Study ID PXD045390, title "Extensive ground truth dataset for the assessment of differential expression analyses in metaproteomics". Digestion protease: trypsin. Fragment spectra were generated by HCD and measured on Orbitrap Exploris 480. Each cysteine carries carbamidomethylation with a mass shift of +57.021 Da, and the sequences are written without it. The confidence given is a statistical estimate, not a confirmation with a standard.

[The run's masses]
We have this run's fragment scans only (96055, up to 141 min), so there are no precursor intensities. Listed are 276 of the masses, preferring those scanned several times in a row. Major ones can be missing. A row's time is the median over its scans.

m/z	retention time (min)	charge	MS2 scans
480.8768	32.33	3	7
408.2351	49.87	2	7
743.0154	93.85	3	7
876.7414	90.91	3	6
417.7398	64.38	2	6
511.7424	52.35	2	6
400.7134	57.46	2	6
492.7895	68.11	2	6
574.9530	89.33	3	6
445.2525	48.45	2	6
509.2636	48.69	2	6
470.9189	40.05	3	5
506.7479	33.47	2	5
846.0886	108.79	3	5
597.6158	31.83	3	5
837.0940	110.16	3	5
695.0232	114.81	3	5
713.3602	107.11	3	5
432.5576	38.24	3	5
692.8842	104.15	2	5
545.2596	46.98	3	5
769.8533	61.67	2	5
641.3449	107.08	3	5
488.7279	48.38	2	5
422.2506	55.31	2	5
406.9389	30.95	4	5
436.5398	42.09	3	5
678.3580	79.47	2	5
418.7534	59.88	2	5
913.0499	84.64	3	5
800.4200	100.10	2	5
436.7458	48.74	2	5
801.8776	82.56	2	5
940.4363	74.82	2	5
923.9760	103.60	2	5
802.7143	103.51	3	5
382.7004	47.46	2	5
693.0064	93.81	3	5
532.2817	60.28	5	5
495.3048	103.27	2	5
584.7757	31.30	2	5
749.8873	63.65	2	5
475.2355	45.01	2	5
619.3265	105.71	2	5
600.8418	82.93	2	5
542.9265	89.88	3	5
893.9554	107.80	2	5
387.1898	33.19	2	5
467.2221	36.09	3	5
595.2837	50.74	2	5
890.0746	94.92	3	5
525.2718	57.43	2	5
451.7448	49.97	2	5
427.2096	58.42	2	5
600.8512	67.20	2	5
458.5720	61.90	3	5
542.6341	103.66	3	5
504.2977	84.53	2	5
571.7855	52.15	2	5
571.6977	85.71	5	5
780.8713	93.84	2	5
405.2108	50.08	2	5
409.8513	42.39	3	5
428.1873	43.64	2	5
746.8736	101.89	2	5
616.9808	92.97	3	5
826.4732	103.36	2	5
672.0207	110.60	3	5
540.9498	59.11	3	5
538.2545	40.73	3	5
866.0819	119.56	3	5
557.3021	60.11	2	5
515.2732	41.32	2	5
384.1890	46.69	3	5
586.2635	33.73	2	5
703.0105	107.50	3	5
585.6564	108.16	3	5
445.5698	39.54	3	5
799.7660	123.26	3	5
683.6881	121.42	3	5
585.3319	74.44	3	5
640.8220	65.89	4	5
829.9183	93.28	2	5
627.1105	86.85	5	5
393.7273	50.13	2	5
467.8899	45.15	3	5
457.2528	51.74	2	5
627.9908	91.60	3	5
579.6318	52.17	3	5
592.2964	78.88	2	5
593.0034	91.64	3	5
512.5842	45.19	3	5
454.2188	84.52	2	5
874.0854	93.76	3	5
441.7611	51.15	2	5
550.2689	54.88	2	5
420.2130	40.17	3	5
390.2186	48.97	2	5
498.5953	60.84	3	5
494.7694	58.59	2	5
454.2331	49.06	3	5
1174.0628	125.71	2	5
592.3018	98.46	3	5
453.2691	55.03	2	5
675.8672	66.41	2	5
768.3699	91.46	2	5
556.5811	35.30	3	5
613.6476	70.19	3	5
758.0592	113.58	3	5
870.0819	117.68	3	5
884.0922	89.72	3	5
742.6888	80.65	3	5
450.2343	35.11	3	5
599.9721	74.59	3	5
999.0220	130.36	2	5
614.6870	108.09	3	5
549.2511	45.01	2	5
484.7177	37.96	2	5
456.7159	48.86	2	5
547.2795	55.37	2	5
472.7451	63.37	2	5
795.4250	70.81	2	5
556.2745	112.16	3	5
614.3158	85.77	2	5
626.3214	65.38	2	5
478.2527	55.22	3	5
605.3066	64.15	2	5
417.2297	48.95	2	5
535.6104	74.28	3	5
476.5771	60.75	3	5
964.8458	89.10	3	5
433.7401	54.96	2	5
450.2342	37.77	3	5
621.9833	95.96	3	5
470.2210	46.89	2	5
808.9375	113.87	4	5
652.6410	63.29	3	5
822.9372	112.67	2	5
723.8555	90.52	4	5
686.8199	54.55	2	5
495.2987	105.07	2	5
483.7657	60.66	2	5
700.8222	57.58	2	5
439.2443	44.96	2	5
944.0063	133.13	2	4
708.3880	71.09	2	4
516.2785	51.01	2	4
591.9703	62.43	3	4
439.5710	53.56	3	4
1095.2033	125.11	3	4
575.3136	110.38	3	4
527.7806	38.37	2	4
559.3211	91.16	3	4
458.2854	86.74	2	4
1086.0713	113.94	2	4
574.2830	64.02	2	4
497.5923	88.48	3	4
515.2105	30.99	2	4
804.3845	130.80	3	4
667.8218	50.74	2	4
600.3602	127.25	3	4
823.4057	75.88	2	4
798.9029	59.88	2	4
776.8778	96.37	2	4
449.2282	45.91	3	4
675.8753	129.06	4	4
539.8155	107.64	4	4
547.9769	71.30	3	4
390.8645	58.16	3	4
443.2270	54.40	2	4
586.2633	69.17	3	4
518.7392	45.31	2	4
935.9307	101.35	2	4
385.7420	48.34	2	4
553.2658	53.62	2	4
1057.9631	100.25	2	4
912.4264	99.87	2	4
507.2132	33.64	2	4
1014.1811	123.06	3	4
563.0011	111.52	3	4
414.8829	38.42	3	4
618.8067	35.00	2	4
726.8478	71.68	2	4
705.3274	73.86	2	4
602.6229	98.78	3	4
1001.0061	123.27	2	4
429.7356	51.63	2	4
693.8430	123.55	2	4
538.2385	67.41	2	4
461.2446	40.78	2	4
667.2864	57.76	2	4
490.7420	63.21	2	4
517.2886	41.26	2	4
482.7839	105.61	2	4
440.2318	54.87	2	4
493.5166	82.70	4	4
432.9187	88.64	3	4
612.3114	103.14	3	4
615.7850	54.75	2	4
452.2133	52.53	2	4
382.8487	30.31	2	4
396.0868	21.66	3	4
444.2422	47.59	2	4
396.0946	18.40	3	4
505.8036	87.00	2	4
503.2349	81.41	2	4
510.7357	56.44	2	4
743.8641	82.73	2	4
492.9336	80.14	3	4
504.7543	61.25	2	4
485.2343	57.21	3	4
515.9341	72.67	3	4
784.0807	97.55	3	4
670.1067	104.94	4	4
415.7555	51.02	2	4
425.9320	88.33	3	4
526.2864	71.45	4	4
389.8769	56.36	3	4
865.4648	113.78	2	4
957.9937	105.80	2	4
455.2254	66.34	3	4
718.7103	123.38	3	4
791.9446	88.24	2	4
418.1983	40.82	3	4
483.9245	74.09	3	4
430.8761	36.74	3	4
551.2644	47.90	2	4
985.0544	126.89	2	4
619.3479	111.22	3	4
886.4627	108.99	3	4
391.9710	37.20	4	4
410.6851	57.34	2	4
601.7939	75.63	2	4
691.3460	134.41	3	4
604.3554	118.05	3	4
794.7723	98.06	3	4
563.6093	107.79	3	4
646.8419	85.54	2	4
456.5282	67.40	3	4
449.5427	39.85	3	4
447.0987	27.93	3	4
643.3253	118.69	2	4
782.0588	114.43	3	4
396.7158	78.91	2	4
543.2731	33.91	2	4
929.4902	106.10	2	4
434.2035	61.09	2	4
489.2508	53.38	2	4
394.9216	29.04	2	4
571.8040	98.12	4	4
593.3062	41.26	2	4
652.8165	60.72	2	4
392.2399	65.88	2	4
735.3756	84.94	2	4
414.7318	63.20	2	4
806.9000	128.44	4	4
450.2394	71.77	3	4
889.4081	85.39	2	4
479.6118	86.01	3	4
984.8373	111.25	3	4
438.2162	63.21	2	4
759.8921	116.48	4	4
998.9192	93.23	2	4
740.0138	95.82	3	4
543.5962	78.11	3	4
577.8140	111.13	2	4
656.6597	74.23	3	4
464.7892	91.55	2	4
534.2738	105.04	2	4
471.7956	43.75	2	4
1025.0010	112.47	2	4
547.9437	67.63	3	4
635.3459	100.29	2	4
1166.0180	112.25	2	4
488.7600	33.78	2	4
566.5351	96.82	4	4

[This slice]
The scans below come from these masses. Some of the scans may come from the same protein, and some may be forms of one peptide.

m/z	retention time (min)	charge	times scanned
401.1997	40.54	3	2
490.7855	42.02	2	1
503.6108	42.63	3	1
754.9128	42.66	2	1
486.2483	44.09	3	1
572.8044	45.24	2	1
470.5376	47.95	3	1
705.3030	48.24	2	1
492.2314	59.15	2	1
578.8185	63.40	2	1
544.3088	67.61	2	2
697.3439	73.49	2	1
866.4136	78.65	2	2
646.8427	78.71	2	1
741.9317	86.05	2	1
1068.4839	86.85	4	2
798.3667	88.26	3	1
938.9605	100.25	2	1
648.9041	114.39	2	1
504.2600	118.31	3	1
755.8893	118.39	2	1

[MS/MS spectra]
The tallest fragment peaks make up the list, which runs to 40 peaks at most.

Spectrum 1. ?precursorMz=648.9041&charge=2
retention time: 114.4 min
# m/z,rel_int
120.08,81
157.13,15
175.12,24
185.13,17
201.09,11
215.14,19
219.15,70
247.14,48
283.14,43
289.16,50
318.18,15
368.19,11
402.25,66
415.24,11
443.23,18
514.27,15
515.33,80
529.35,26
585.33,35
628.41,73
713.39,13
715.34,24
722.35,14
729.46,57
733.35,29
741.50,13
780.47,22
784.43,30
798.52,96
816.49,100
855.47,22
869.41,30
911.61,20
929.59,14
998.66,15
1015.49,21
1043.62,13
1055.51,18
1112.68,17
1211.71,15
Peptide candidates: {"IANSLGLVGALIR": "99%"}
Ions assigned:
a2: 157.13
y1: 175.12
b2: 185.13
y5: 529.35
y6: 628.41
y7: 741.50
y8: 798.52
y9: 911.61
y11: 1112.68
Likely also present: FVAEGGTAPANLSTLIIGGR/3 at m/z 648.69, with b2 247.14, y3 289.16, b3 318.18, y4 402.25, y5 515.33, y7 729.46, b8 733.35, y8 816.49, b11 1015.49, y10 1043.62, y12 1211.71

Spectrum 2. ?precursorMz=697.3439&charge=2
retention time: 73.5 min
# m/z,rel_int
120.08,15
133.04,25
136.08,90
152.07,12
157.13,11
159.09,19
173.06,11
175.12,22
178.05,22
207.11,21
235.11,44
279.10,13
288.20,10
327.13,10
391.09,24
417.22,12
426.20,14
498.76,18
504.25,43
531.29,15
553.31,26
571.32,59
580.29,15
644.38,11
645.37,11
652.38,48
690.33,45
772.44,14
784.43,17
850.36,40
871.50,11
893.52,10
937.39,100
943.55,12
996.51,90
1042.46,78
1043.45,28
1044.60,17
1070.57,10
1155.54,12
Peptide candidates: {"YAYPDNVPGEIR": "99%"}
Ions assigned:
imm(Y): 136.08
y1: 175.12
a2: 207.11
b2: 235.11
y2: 288.20
internal PDN: 327.13
internal PDNV: 426.20
y9 2+: 498.76
y5-H2O: 553.31
y5: 571.32
y10 2+: 580.29
y6-H2O: 652.38
y7: 784.43
y9: 996.51
Likely also present: ERPVAVCDDISCWSQNR/3 at m/z 697.98, with y3 417.22, y4 504.25, y5 690.33, y6 850.36, y7 937.39, b9 1042.46, b10 1155.54

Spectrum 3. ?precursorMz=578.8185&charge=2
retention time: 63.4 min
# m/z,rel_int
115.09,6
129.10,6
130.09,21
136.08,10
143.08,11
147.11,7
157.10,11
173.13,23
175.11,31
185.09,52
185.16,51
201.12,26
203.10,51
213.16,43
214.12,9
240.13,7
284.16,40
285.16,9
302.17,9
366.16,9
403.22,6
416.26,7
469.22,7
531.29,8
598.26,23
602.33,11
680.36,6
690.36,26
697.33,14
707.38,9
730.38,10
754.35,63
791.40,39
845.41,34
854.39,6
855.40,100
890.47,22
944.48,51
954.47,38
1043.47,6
Peptide candidates: {"VIVDQADGALR": "99%"}
Ions assigned:
a2: 185.16
b2: 213.16
y4: 416.26
y5: 531.29
y6: 602.33
y7: 730.38
y8: 845.41
y9: 944.48

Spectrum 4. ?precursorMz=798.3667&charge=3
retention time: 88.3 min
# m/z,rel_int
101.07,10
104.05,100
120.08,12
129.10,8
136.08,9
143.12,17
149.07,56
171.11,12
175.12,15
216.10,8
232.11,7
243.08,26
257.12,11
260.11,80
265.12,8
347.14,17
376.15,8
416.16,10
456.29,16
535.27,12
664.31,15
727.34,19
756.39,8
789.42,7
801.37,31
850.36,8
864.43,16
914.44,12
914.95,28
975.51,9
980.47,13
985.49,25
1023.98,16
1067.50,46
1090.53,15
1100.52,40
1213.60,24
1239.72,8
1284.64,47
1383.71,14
Peptide candidates: {"MQSSMTTDQVAIDALHETQMR": "99%"}
Ions assigned:
imm(Q): 101.07
imm(M): 104.05
internal VA-CO: 143.12
internal VA: 171.11
y1: 175.12
internal QS: 216.10
a2: 232.11
b2-NH3: 243.08
b2: 260.11
b3: 347.14
b4-H2O: 416.16
y4: 535.27
y5: 664.31
y13 2+: 756.39
y6: 801.37
y15 2+: 864.43
y7: 914.44
y16 2+: 914.95
y17 2+: 980.47
y8: 985.49
y18 2+: 1023.98
y19 2+: 1067.50
y9: 1100.52
y10: 1213.60
y11: 1284.64
y12: 1383.71

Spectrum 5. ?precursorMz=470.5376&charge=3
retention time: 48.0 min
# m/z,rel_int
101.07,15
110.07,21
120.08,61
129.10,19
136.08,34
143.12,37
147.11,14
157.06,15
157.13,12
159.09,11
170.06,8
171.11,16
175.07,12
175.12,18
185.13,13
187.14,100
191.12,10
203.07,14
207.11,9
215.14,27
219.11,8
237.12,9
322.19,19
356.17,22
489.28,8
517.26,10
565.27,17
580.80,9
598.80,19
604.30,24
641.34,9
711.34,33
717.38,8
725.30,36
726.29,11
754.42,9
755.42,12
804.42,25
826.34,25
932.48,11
Peptide candidates: {"SDFAYDPGHDGTK": "90%"}
Ions assigned:
imm(H): 110.07
imm(F): 120.08
y1-H2O: 129.10
imm(Y): 136.08
y1: 147.11
a2: 175.07
b2: 203.07
y7 2+: 356.17
y7: 711.34
Likely also present: TLYTQSIDADRK/3 at m/z 470.91, with b2 215.14, y4 489.28, y5 604.30, y7 804.42, y8 932.48

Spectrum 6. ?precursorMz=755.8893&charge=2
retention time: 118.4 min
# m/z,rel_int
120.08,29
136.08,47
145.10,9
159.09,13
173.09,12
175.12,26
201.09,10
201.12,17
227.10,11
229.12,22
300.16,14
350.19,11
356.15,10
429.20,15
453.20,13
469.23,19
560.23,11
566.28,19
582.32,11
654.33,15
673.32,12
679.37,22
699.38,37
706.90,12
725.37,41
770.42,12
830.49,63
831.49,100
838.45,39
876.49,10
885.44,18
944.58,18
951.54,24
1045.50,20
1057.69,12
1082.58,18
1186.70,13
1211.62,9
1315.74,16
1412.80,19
Peptide candidates: {"DLAEMLLAEVNHR": "99%"}
Ions assigned:
y1: 175.12
a2: 201.12
b2: 229.12
b3: 300.16
b4: 429.20
b5: 560.23
y5: 654.33
b6: 673.32
y6: 725.37
y7: 838.45
y8: 951.54
y9: 1082.58
y10: 1211.62

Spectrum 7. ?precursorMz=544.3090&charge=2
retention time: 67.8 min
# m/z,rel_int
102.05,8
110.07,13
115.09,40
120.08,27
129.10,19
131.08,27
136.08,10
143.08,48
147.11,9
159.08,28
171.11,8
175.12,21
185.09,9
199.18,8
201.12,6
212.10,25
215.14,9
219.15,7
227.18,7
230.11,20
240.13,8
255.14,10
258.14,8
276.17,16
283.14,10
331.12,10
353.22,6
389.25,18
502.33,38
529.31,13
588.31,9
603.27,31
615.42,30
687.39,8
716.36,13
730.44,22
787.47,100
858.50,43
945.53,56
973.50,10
Peptide candidates: {"AASAGDILITR": "99%"}
Ions assigned:
a2: 115.09
internal AS-CO: 131.08
b2: 143.08
internal AS: 159.08
y1: 175.12
internal IL-CO: 199.18
b3-H2O: 212.10
internal IT: 215.14
internal IL: 227.18
b3: 230.11
y2: 276.17
b4-H2O: 283.14
internal SAGD: 331.12
y3: 389.25
y4: 502.33
y5: 615.42
y6: 730.44
y7: 787.47
y8: 858.50
y9: 945.53
Likely also present: IGSILPDESR/2 at m/z 543.79, with b2 171.11, b3 258.14, y5 603.27, y6 716.36, y9 973.50

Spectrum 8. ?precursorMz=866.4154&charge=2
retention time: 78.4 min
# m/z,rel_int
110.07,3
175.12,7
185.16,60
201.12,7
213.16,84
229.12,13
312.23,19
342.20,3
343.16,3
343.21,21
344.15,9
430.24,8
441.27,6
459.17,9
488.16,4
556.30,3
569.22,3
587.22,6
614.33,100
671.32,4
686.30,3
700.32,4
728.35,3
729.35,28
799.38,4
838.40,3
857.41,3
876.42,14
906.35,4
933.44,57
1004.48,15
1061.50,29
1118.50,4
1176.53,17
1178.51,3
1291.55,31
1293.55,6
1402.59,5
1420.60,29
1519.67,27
Peptide candidates: {"VIVEDDGAGFDPSSPAR": "99%"}
Ions assigned:
y1: 175.12
a2: 185.16
internal VE-CO: 201.12
b2: 213.16
internal VE: 229.12
b3: 312.23
internal IVE: 342.20
internal SSPA: 343.16
y3: 343.21
internal VED: 344.15
y4: 430.24
b4: 441.27
internal VEDD: 459.17
b5: 556.30
y6: 614.33
b6: 671.32
b7: 728.35
y7: 729.35
b8: 799.38
b9-H2O: 838.40
parent-H2O 2+: 857.41
y8: 876.42
y9: 933.44
y10: 1004.48
y11: 1061.50
b11: 1118.50
y12: 1176.53
y13: 1291.55
y14-H2O: 1402.59
y14: 1420.60
y15: 1519.67

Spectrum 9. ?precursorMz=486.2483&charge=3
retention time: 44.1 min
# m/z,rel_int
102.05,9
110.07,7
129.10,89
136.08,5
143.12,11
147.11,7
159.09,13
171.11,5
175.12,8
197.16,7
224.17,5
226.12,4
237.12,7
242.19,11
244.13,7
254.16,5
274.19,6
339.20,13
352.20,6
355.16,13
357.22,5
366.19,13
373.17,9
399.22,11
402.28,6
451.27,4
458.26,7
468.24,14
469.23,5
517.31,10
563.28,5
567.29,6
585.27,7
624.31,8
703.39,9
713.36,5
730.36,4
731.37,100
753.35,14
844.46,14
Peptide candidates: unassigned

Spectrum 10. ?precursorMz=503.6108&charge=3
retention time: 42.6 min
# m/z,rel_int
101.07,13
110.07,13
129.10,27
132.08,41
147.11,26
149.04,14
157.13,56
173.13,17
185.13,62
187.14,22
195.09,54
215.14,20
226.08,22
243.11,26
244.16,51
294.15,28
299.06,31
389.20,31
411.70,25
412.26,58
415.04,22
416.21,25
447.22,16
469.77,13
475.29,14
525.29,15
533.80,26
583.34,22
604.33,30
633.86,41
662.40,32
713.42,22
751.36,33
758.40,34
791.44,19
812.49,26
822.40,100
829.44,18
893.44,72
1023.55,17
Peptide candidates: {"NQTVQDVRPVQPK": "99%"}
Ions assigned:
imm(Q): 101.07
y1-H2O: 129.10
y1: 147.11
b2-NH3: 226.08
b2: 243.11
y2: 244.16
y7 2+: 412.26
y8 2+: 469.77
y9-NH3 2+: 525.29
y9 2+: 533.80
y10 2+: 583.34
y11 2+: 633.86
Likely also present: IAAM[Oxidation]ESAGIK/2 at m/z 503.77, with b2 185.13, y5 475.29, y6 604.33, y7 751.36, y8 822.40, y9 893.44

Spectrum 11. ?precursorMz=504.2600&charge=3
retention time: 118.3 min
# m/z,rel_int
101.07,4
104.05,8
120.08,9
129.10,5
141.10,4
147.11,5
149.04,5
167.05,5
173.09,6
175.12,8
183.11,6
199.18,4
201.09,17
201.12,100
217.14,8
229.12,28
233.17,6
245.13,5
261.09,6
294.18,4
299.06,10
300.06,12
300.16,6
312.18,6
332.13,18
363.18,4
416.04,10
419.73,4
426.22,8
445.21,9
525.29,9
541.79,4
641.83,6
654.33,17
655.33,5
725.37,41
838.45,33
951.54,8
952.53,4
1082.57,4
The same neutral mass as scan 6, in a different charge state and at about the same time. The peaks in common include scan 6's b2, b3, y1, y5, y6, y7, y8 and y9.
Peptide candidates: {"DLAEMLLAEVNHR": "99%"}
Ions assigned:
imm(M): 104.05
internal AE-CO: 173.09
y1: 175.12
internal AE: 201.09
a2: 201.12
internal ML-CO: 217.14
b2: 229.12
internal ML: 245.13
internal EM: 261.09
b3: 300.16
y2: 312.18
internal AEM: 332.13
y6 2+: 363.18
y7 2+: 419.73
y3: 426.22
internal LAEM: 445.21
y4: 525.29
y9 2+: 541.79
y11 2+: 641.83
y5: 654.33
y6: 725.37
y7: 838.45
y8: 951.54
y9: 1082.57

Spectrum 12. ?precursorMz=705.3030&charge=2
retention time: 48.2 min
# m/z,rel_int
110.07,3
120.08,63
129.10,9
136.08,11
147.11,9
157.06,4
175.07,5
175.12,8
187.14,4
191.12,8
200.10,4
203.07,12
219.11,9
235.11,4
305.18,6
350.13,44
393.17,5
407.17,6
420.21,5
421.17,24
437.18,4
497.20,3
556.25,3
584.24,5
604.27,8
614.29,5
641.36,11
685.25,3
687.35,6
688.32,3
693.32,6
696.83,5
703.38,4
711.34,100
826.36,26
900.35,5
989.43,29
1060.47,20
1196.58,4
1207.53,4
The same neutral mass as scan 5, in a different charge state and at about the same time. Recurring here: scan 5's b2, y1 and y7.
Peptide candidates: {"SDFAYDPGHDGTK": "99%"}
Ions assigned:
imm(H): 110.07
imm(F): 120.08
y1-H2O: 129.10
imm(Y): 136.08
y1: 147.11
a2: 175.07
internal FA-CO: 191.12
b2: 203.07
internal FA: 219.11
internal AY: 235.11
y3: 305.18
b3: 350.13
a4: 393.17
internal DPGH: 407.17
y4: 420.21
b4: 421.17
b5: 584.24
y11 2+: 604.27
y6: 614.29
y7-H2O: 693.32
y7: 711.34
y8: 826.36
y9: 989.43
y10: 1060.47
y11: 1207.53

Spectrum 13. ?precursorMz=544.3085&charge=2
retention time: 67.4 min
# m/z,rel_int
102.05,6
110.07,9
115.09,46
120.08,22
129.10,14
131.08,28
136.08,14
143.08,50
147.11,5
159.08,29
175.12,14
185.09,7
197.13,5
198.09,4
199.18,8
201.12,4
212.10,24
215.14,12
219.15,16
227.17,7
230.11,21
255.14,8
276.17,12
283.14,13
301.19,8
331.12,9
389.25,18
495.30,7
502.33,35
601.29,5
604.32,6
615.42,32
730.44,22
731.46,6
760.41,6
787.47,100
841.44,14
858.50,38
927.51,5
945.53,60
Same precursor as scan 7 and at about the same time. The peaks in common include that scan's y2, y3, y4, y5, y6, y7, y8 and y9.
Peptide candidates: {"AASAGDILITR": "99%"}
Ions assigned:
a2: 115.09
internal AS-CO: 131.08
b2: 143.08
internal AS: 159.08
y1: 175.12
internal IT-H2O: 197.13
internal IL-CO: 199.18
b3-H2O: 212.10
internal IT: 215.14
internal IL: 227.17
b3: 230.11
y2: 276.17
b4-H2O: 283.14
internal SAGD: 331.12
y3: 389.25
y4: 502.33
y5: 615.42
y6: 730.44
y7: 787.47
y8: 858.50
y9: 945.53

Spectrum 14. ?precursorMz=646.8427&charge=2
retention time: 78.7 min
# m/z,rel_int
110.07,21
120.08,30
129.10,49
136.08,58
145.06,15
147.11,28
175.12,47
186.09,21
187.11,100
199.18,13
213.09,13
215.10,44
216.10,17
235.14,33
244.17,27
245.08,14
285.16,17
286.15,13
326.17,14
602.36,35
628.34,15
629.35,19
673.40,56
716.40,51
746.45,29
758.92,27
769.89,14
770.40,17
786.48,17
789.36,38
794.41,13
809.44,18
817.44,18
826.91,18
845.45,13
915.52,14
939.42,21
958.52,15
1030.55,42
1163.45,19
Peptide candidates: {"VYDELAGGTLVR": "95%"}
Ions assigned:
imm(Y): 136.08
y1: 175.12
internal AGG: 186.09
internal GGT: 216.10
a2: 235.14
y6: 602.36
y7: 673.40
y8: 786.48
y9: 915.52
y10: 1030.55

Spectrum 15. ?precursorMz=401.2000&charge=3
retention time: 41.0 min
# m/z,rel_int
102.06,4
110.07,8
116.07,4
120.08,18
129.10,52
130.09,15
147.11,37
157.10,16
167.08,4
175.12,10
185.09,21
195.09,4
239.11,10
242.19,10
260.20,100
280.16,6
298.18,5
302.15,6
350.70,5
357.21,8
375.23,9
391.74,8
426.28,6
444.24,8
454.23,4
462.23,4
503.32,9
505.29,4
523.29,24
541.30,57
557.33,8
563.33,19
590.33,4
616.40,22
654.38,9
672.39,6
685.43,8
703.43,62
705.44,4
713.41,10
Peptide candidates: unassigned

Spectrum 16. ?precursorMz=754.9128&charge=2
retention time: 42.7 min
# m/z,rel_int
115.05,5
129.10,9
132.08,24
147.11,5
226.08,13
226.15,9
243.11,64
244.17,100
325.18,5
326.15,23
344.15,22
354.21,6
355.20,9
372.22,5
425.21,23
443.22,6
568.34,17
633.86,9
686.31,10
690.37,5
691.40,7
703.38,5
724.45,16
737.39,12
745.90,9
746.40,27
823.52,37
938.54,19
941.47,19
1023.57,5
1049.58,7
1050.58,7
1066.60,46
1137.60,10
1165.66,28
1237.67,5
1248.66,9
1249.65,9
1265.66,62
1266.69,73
Same neutral mass as scan 10, at another charge and at about the same time. The peaks in common include that scan's b2, y1, y2 and y11 2+.
Peptide candidates: {"NQTVQDVRPVQPK": "99%"}
Ions assigned:
y1-H2O: 129.10
y1: 147.11
b2-NH3: 226.08
y2-H2O: 226.15
b2: 243.11
y2: 244.17
internal PVQ: 325.18
b3-H2O: 326.15
b3: 344.15
y6-NH3 2+: 354.21
y3-NH3: 355.20
y3: 372.22
b4-H2O: 425.21
b4: 443.22
y5: 568.34
y11 2+: 633.86
b6: 686.31
y6: 724.45
parent-H2O 2+: 745.90
parent-NH3 2+: 746.40
y7: 823.52
y8: 938.54
b8: 941.47
y9-NH3: 1049.58
y9-NH3 isotope: 1050.58
y9: 1066.60
b10: 1137.60
y10: 1165.66
a11: 1237.67
b11: 1265.66

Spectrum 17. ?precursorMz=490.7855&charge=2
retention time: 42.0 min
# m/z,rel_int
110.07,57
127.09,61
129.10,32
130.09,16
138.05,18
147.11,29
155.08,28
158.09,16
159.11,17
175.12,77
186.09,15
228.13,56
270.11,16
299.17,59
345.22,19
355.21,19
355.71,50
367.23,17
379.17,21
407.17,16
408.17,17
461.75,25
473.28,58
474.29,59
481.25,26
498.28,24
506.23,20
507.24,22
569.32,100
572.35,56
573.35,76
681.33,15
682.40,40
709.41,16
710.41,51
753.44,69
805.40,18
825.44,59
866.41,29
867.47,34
Peptide candidates: {"INAIASVHR": "99%"}
Ions assigned:
imm(H): 110.07
y1-NH3: 158.09
y1: 175.12
b2: 228.13
b3: 299.17
y4-NH3: 481.25
y4: 498.28
y5: 569.32
y6: 682.40
y7: 753.44
y8: 867.47

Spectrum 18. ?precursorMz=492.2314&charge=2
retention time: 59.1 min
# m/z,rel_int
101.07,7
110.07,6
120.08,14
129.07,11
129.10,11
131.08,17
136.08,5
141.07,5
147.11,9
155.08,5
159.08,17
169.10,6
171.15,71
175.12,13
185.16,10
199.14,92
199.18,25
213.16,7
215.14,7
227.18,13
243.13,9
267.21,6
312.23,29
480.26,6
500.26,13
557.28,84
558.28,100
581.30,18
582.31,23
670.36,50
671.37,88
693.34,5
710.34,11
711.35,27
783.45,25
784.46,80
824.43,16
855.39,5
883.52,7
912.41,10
Peptide candidates: {"AGADDYMLK": "90%"}
Ions assigned:
a2: 101.07
b2: 129.07
y1-H2O: 129.10
imm(Y): 136.08
y1: 147.11
y7: 855.39
y8: 912.41
Likely also present: VVILGGGPNR/2 at m/z 491.30, with y1 175.12, b2 199.14, b3 312.23, y5 500.26, y6 557.28, y7 670.36, y8 783.45

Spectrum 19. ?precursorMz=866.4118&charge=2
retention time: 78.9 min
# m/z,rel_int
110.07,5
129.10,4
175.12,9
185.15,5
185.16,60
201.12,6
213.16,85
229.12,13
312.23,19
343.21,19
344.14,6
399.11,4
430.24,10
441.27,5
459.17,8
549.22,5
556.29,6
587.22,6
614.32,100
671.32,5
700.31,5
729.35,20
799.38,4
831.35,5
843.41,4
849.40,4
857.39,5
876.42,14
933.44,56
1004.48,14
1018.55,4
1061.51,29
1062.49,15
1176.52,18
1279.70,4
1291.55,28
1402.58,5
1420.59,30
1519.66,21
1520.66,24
The same precursor as scan 8 and at about the same time. Recurring here: scan 8's y8, y9, y10, y11, y12, y13, y14 and y15.
Peptide candidates: {"VIVEDDGAGFDPSSPAR": "99%"}
Ions assigned:
y1: 175.12
a2: 185.16
internal VE-CO: 201.12
b2: 213.16
internal VE: 229.12
b3: 312.23
y3: 343.21
internal VED: 344.14
y4: 430.24
b4: 441.27
internal VEDD: 459.17
b5: 556.29
y6: 614.32
b6: 671.32
y7: 729.35
b8: 799.38
y8: 876.42
y9: 933.44
y10: 1004.48
y11: 1061.51
y12: 1176.52
y13: 1291.55
y14-H2O: 1402.58
y14: 1420.59
y15: 1519.66
y15 isotope: 1520.66

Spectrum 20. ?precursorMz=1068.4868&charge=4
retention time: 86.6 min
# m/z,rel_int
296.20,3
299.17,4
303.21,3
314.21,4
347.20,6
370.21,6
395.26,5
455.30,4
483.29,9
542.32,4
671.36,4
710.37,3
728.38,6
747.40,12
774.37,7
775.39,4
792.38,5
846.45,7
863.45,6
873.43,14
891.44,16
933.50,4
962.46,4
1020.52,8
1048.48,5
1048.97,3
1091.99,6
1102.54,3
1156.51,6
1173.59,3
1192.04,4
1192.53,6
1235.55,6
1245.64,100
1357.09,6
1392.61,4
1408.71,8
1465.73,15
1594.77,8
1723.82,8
Peptide candidates: no peptide assigned
Seems to contain ions of: LVTVEEGYPQSSVGTEIATR/2 at m/z 1068.55, with b3 314.21, y3 347.20, b5 542.32, b6 671.36, b7 728.38, y7 747.40, b8 891.44, y9 933.50, y12 1245.64, y13 1408.71, y14 1465.73, y15 1594.77, y16 1723.82

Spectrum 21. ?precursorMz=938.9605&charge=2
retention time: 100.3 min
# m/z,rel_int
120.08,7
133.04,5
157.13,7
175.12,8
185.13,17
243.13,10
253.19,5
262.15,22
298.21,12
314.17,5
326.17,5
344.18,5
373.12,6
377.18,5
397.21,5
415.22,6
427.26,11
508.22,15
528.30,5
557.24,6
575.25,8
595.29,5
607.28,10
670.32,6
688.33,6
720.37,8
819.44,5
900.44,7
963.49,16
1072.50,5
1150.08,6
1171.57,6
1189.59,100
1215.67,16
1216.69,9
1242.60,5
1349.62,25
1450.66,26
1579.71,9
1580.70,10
Peptide candidates: {"LAIETCPEGSVLVMDSR": "99%"}
Ions assigned:
imm(C(cam)): 133.04
a2: 157.13
y1: 175.12
b2: 185.13
internal IE: 243.13
y2: 262.15
b3: 298.21
internal AIE: 314.17
internal IET-H2O: 326.17
internal IET: 344.18
y3: 377.18
internal AIET: 415.22
b4: 427.26
y4: 508.22
b5: 528.30
y11 2+: 595.29
y5: 607.28
b6-H2O: 670.32
b6: 688.33
y6: 720.37
y7: 819.44
y9: 963.49
y11-H2O: 1171.57
y11: 1189.59
y12: 1349.62
y13: 1450.66
y14: 1579.71

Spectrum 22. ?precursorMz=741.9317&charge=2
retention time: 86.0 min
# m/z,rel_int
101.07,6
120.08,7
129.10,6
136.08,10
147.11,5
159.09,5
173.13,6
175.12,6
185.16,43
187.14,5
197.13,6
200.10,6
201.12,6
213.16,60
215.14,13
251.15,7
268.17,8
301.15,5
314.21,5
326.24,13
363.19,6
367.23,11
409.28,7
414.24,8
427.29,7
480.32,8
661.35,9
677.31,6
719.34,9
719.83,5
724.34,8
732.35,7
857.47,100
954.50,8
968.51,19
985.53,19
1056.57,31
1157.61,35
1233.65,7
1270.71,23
Peptide candidates: {"IVLTAQPVNLATDK": "99%"}
Ions assigned:
imm(Q): 101.07
y1-H2O: 129.10
y1: 147.11
a2: 185.16
internal LT-CO: 187.14
internal PV: 197.13
internal AQ: 200.10
b2: 213.16
internal LT: 215.14
internal TAQ: 301.15
internal VLT: 314.21
b3: 326.24
y3: 363.19
b4-H2O: 409.28
internal LTAQ: 414.24
b4: 427.29
b5-H2O: 480.32
y6: 661.35
y8: 857.47
y9-NH3: 968.51
y9: 985.53
y10: 1056.57
y11: 1157.61
y12: 1270.71

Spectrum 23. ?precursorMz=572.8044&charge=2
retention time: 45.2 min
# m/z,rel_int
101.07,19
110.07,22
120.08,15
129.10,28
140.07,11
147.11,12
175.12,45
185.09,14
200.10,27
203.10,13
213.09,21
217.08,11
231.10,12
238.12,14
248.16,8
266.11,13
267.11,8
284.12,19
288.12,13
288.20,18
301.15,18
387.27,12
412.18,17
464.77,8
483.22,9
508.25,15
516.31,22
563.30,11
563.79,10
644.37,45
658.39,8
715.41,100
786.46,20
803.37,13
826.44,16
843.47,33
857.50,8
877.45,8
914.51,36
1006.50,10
Peptide candidates: {"ETAQAQEVIR": "99%"}
Ions assigned:
imm(Q): 101.07
y1: 175.12
internal AQ: 200.10
a2: 203.10
b2-H2O: 213.09
b2: 231.10
b3-H2O: 284.12
y2: 288.20
internal TAQ: 301.15
y3: 387.27
b4-H2O: 412.18
b5-H2O: 483.22
y4: 516.31
parent-H2O 2+: 563.79
y5: 644.37
y6: 715.41
y7-NH3: 826.44
y7: 843.47
y8: 914.51

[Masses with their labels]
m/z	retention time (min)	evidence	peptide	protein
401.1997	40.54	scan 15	unassigned	-
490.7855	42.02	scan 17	INAIASVHR	histidine kinase (Q1MF91)
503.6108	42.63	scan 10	NQTVQDVRPVQPK	Methytransferase (Q1M4M3)
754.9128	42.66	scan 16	NQTVQDVRPVQPK	Methytransferase (Q1M4M3)
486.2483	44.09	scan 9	unassigned	-
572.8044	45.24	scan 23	ETAQAQEVIR	histidine kinase (Q1MF91)
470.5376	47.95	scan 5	SDFAYDPGHDGTK	histidine kinase (Q1MF91)
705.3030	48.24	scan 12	SDFAYDPGHDGTK	histidine kinase (Q1MF91)
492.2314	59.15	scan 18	AGADDYMLK	histidine kinase (Q1MF91)
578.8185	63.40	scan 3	VIVDQADGALR	histidine kinase (Q1MF91)
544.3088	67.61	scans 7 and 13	AASAGDILITR	Methytransferase (Q1M4M3)
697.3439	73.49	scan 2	YAYPDNVPGEIR	histidine kinase (Q1MF91)
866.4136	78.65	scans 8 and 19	VIVEDDGAGFDPSSPAR	histidine kinase (Q1MF91)
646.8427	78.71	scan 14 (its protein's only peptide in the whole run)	VYDELAGGTLVR	HTH-type transcriptional regulator TtuA (Q1MMN9) (rests on one peptide)
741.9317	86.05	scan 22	IVLTAQPVNLATDK	histidine kinase (Q1MF91)
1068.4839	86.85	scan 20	unassigned	-
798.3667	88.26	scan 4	MQSSMTTDQVAIDALHETQMR	histidine kinase (Q1MF91)
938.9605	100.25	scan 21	LAIETCPEGSVLVMDSR	Methytransferase (Q1M4M3)
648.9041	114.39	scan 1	IANSLGLVGALIR	histidine kinase (Q1MF91)
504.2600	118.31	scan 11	DLAEMLLAEVNHR	histidine kinase (Q1MF91)
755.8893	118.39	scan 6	DLAEMLLAEVNHR	histidine kinase (Q1MF91)

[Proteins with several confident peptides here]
- Scans 1, 2, 3, 4, 5, 6, 8, 11, 12, 17, 18, 19, 22 and 23: 11 peptides of histidine kinase (RL2893, Q1MF91, Rhizobium johnstonii). These scans cover residues 104-112, 138-147, 151-206, 243-256, 274-313 and 331-343 of its 354 residues.
- Scans 7, 10, 13, 16 and 21: 3 peptides of Methytransferase (pRL120236, Q1M4M3, Rhizobium johnstonii). These scans cover residues 28-40, 75-91 and 96-106 of its 236 residues.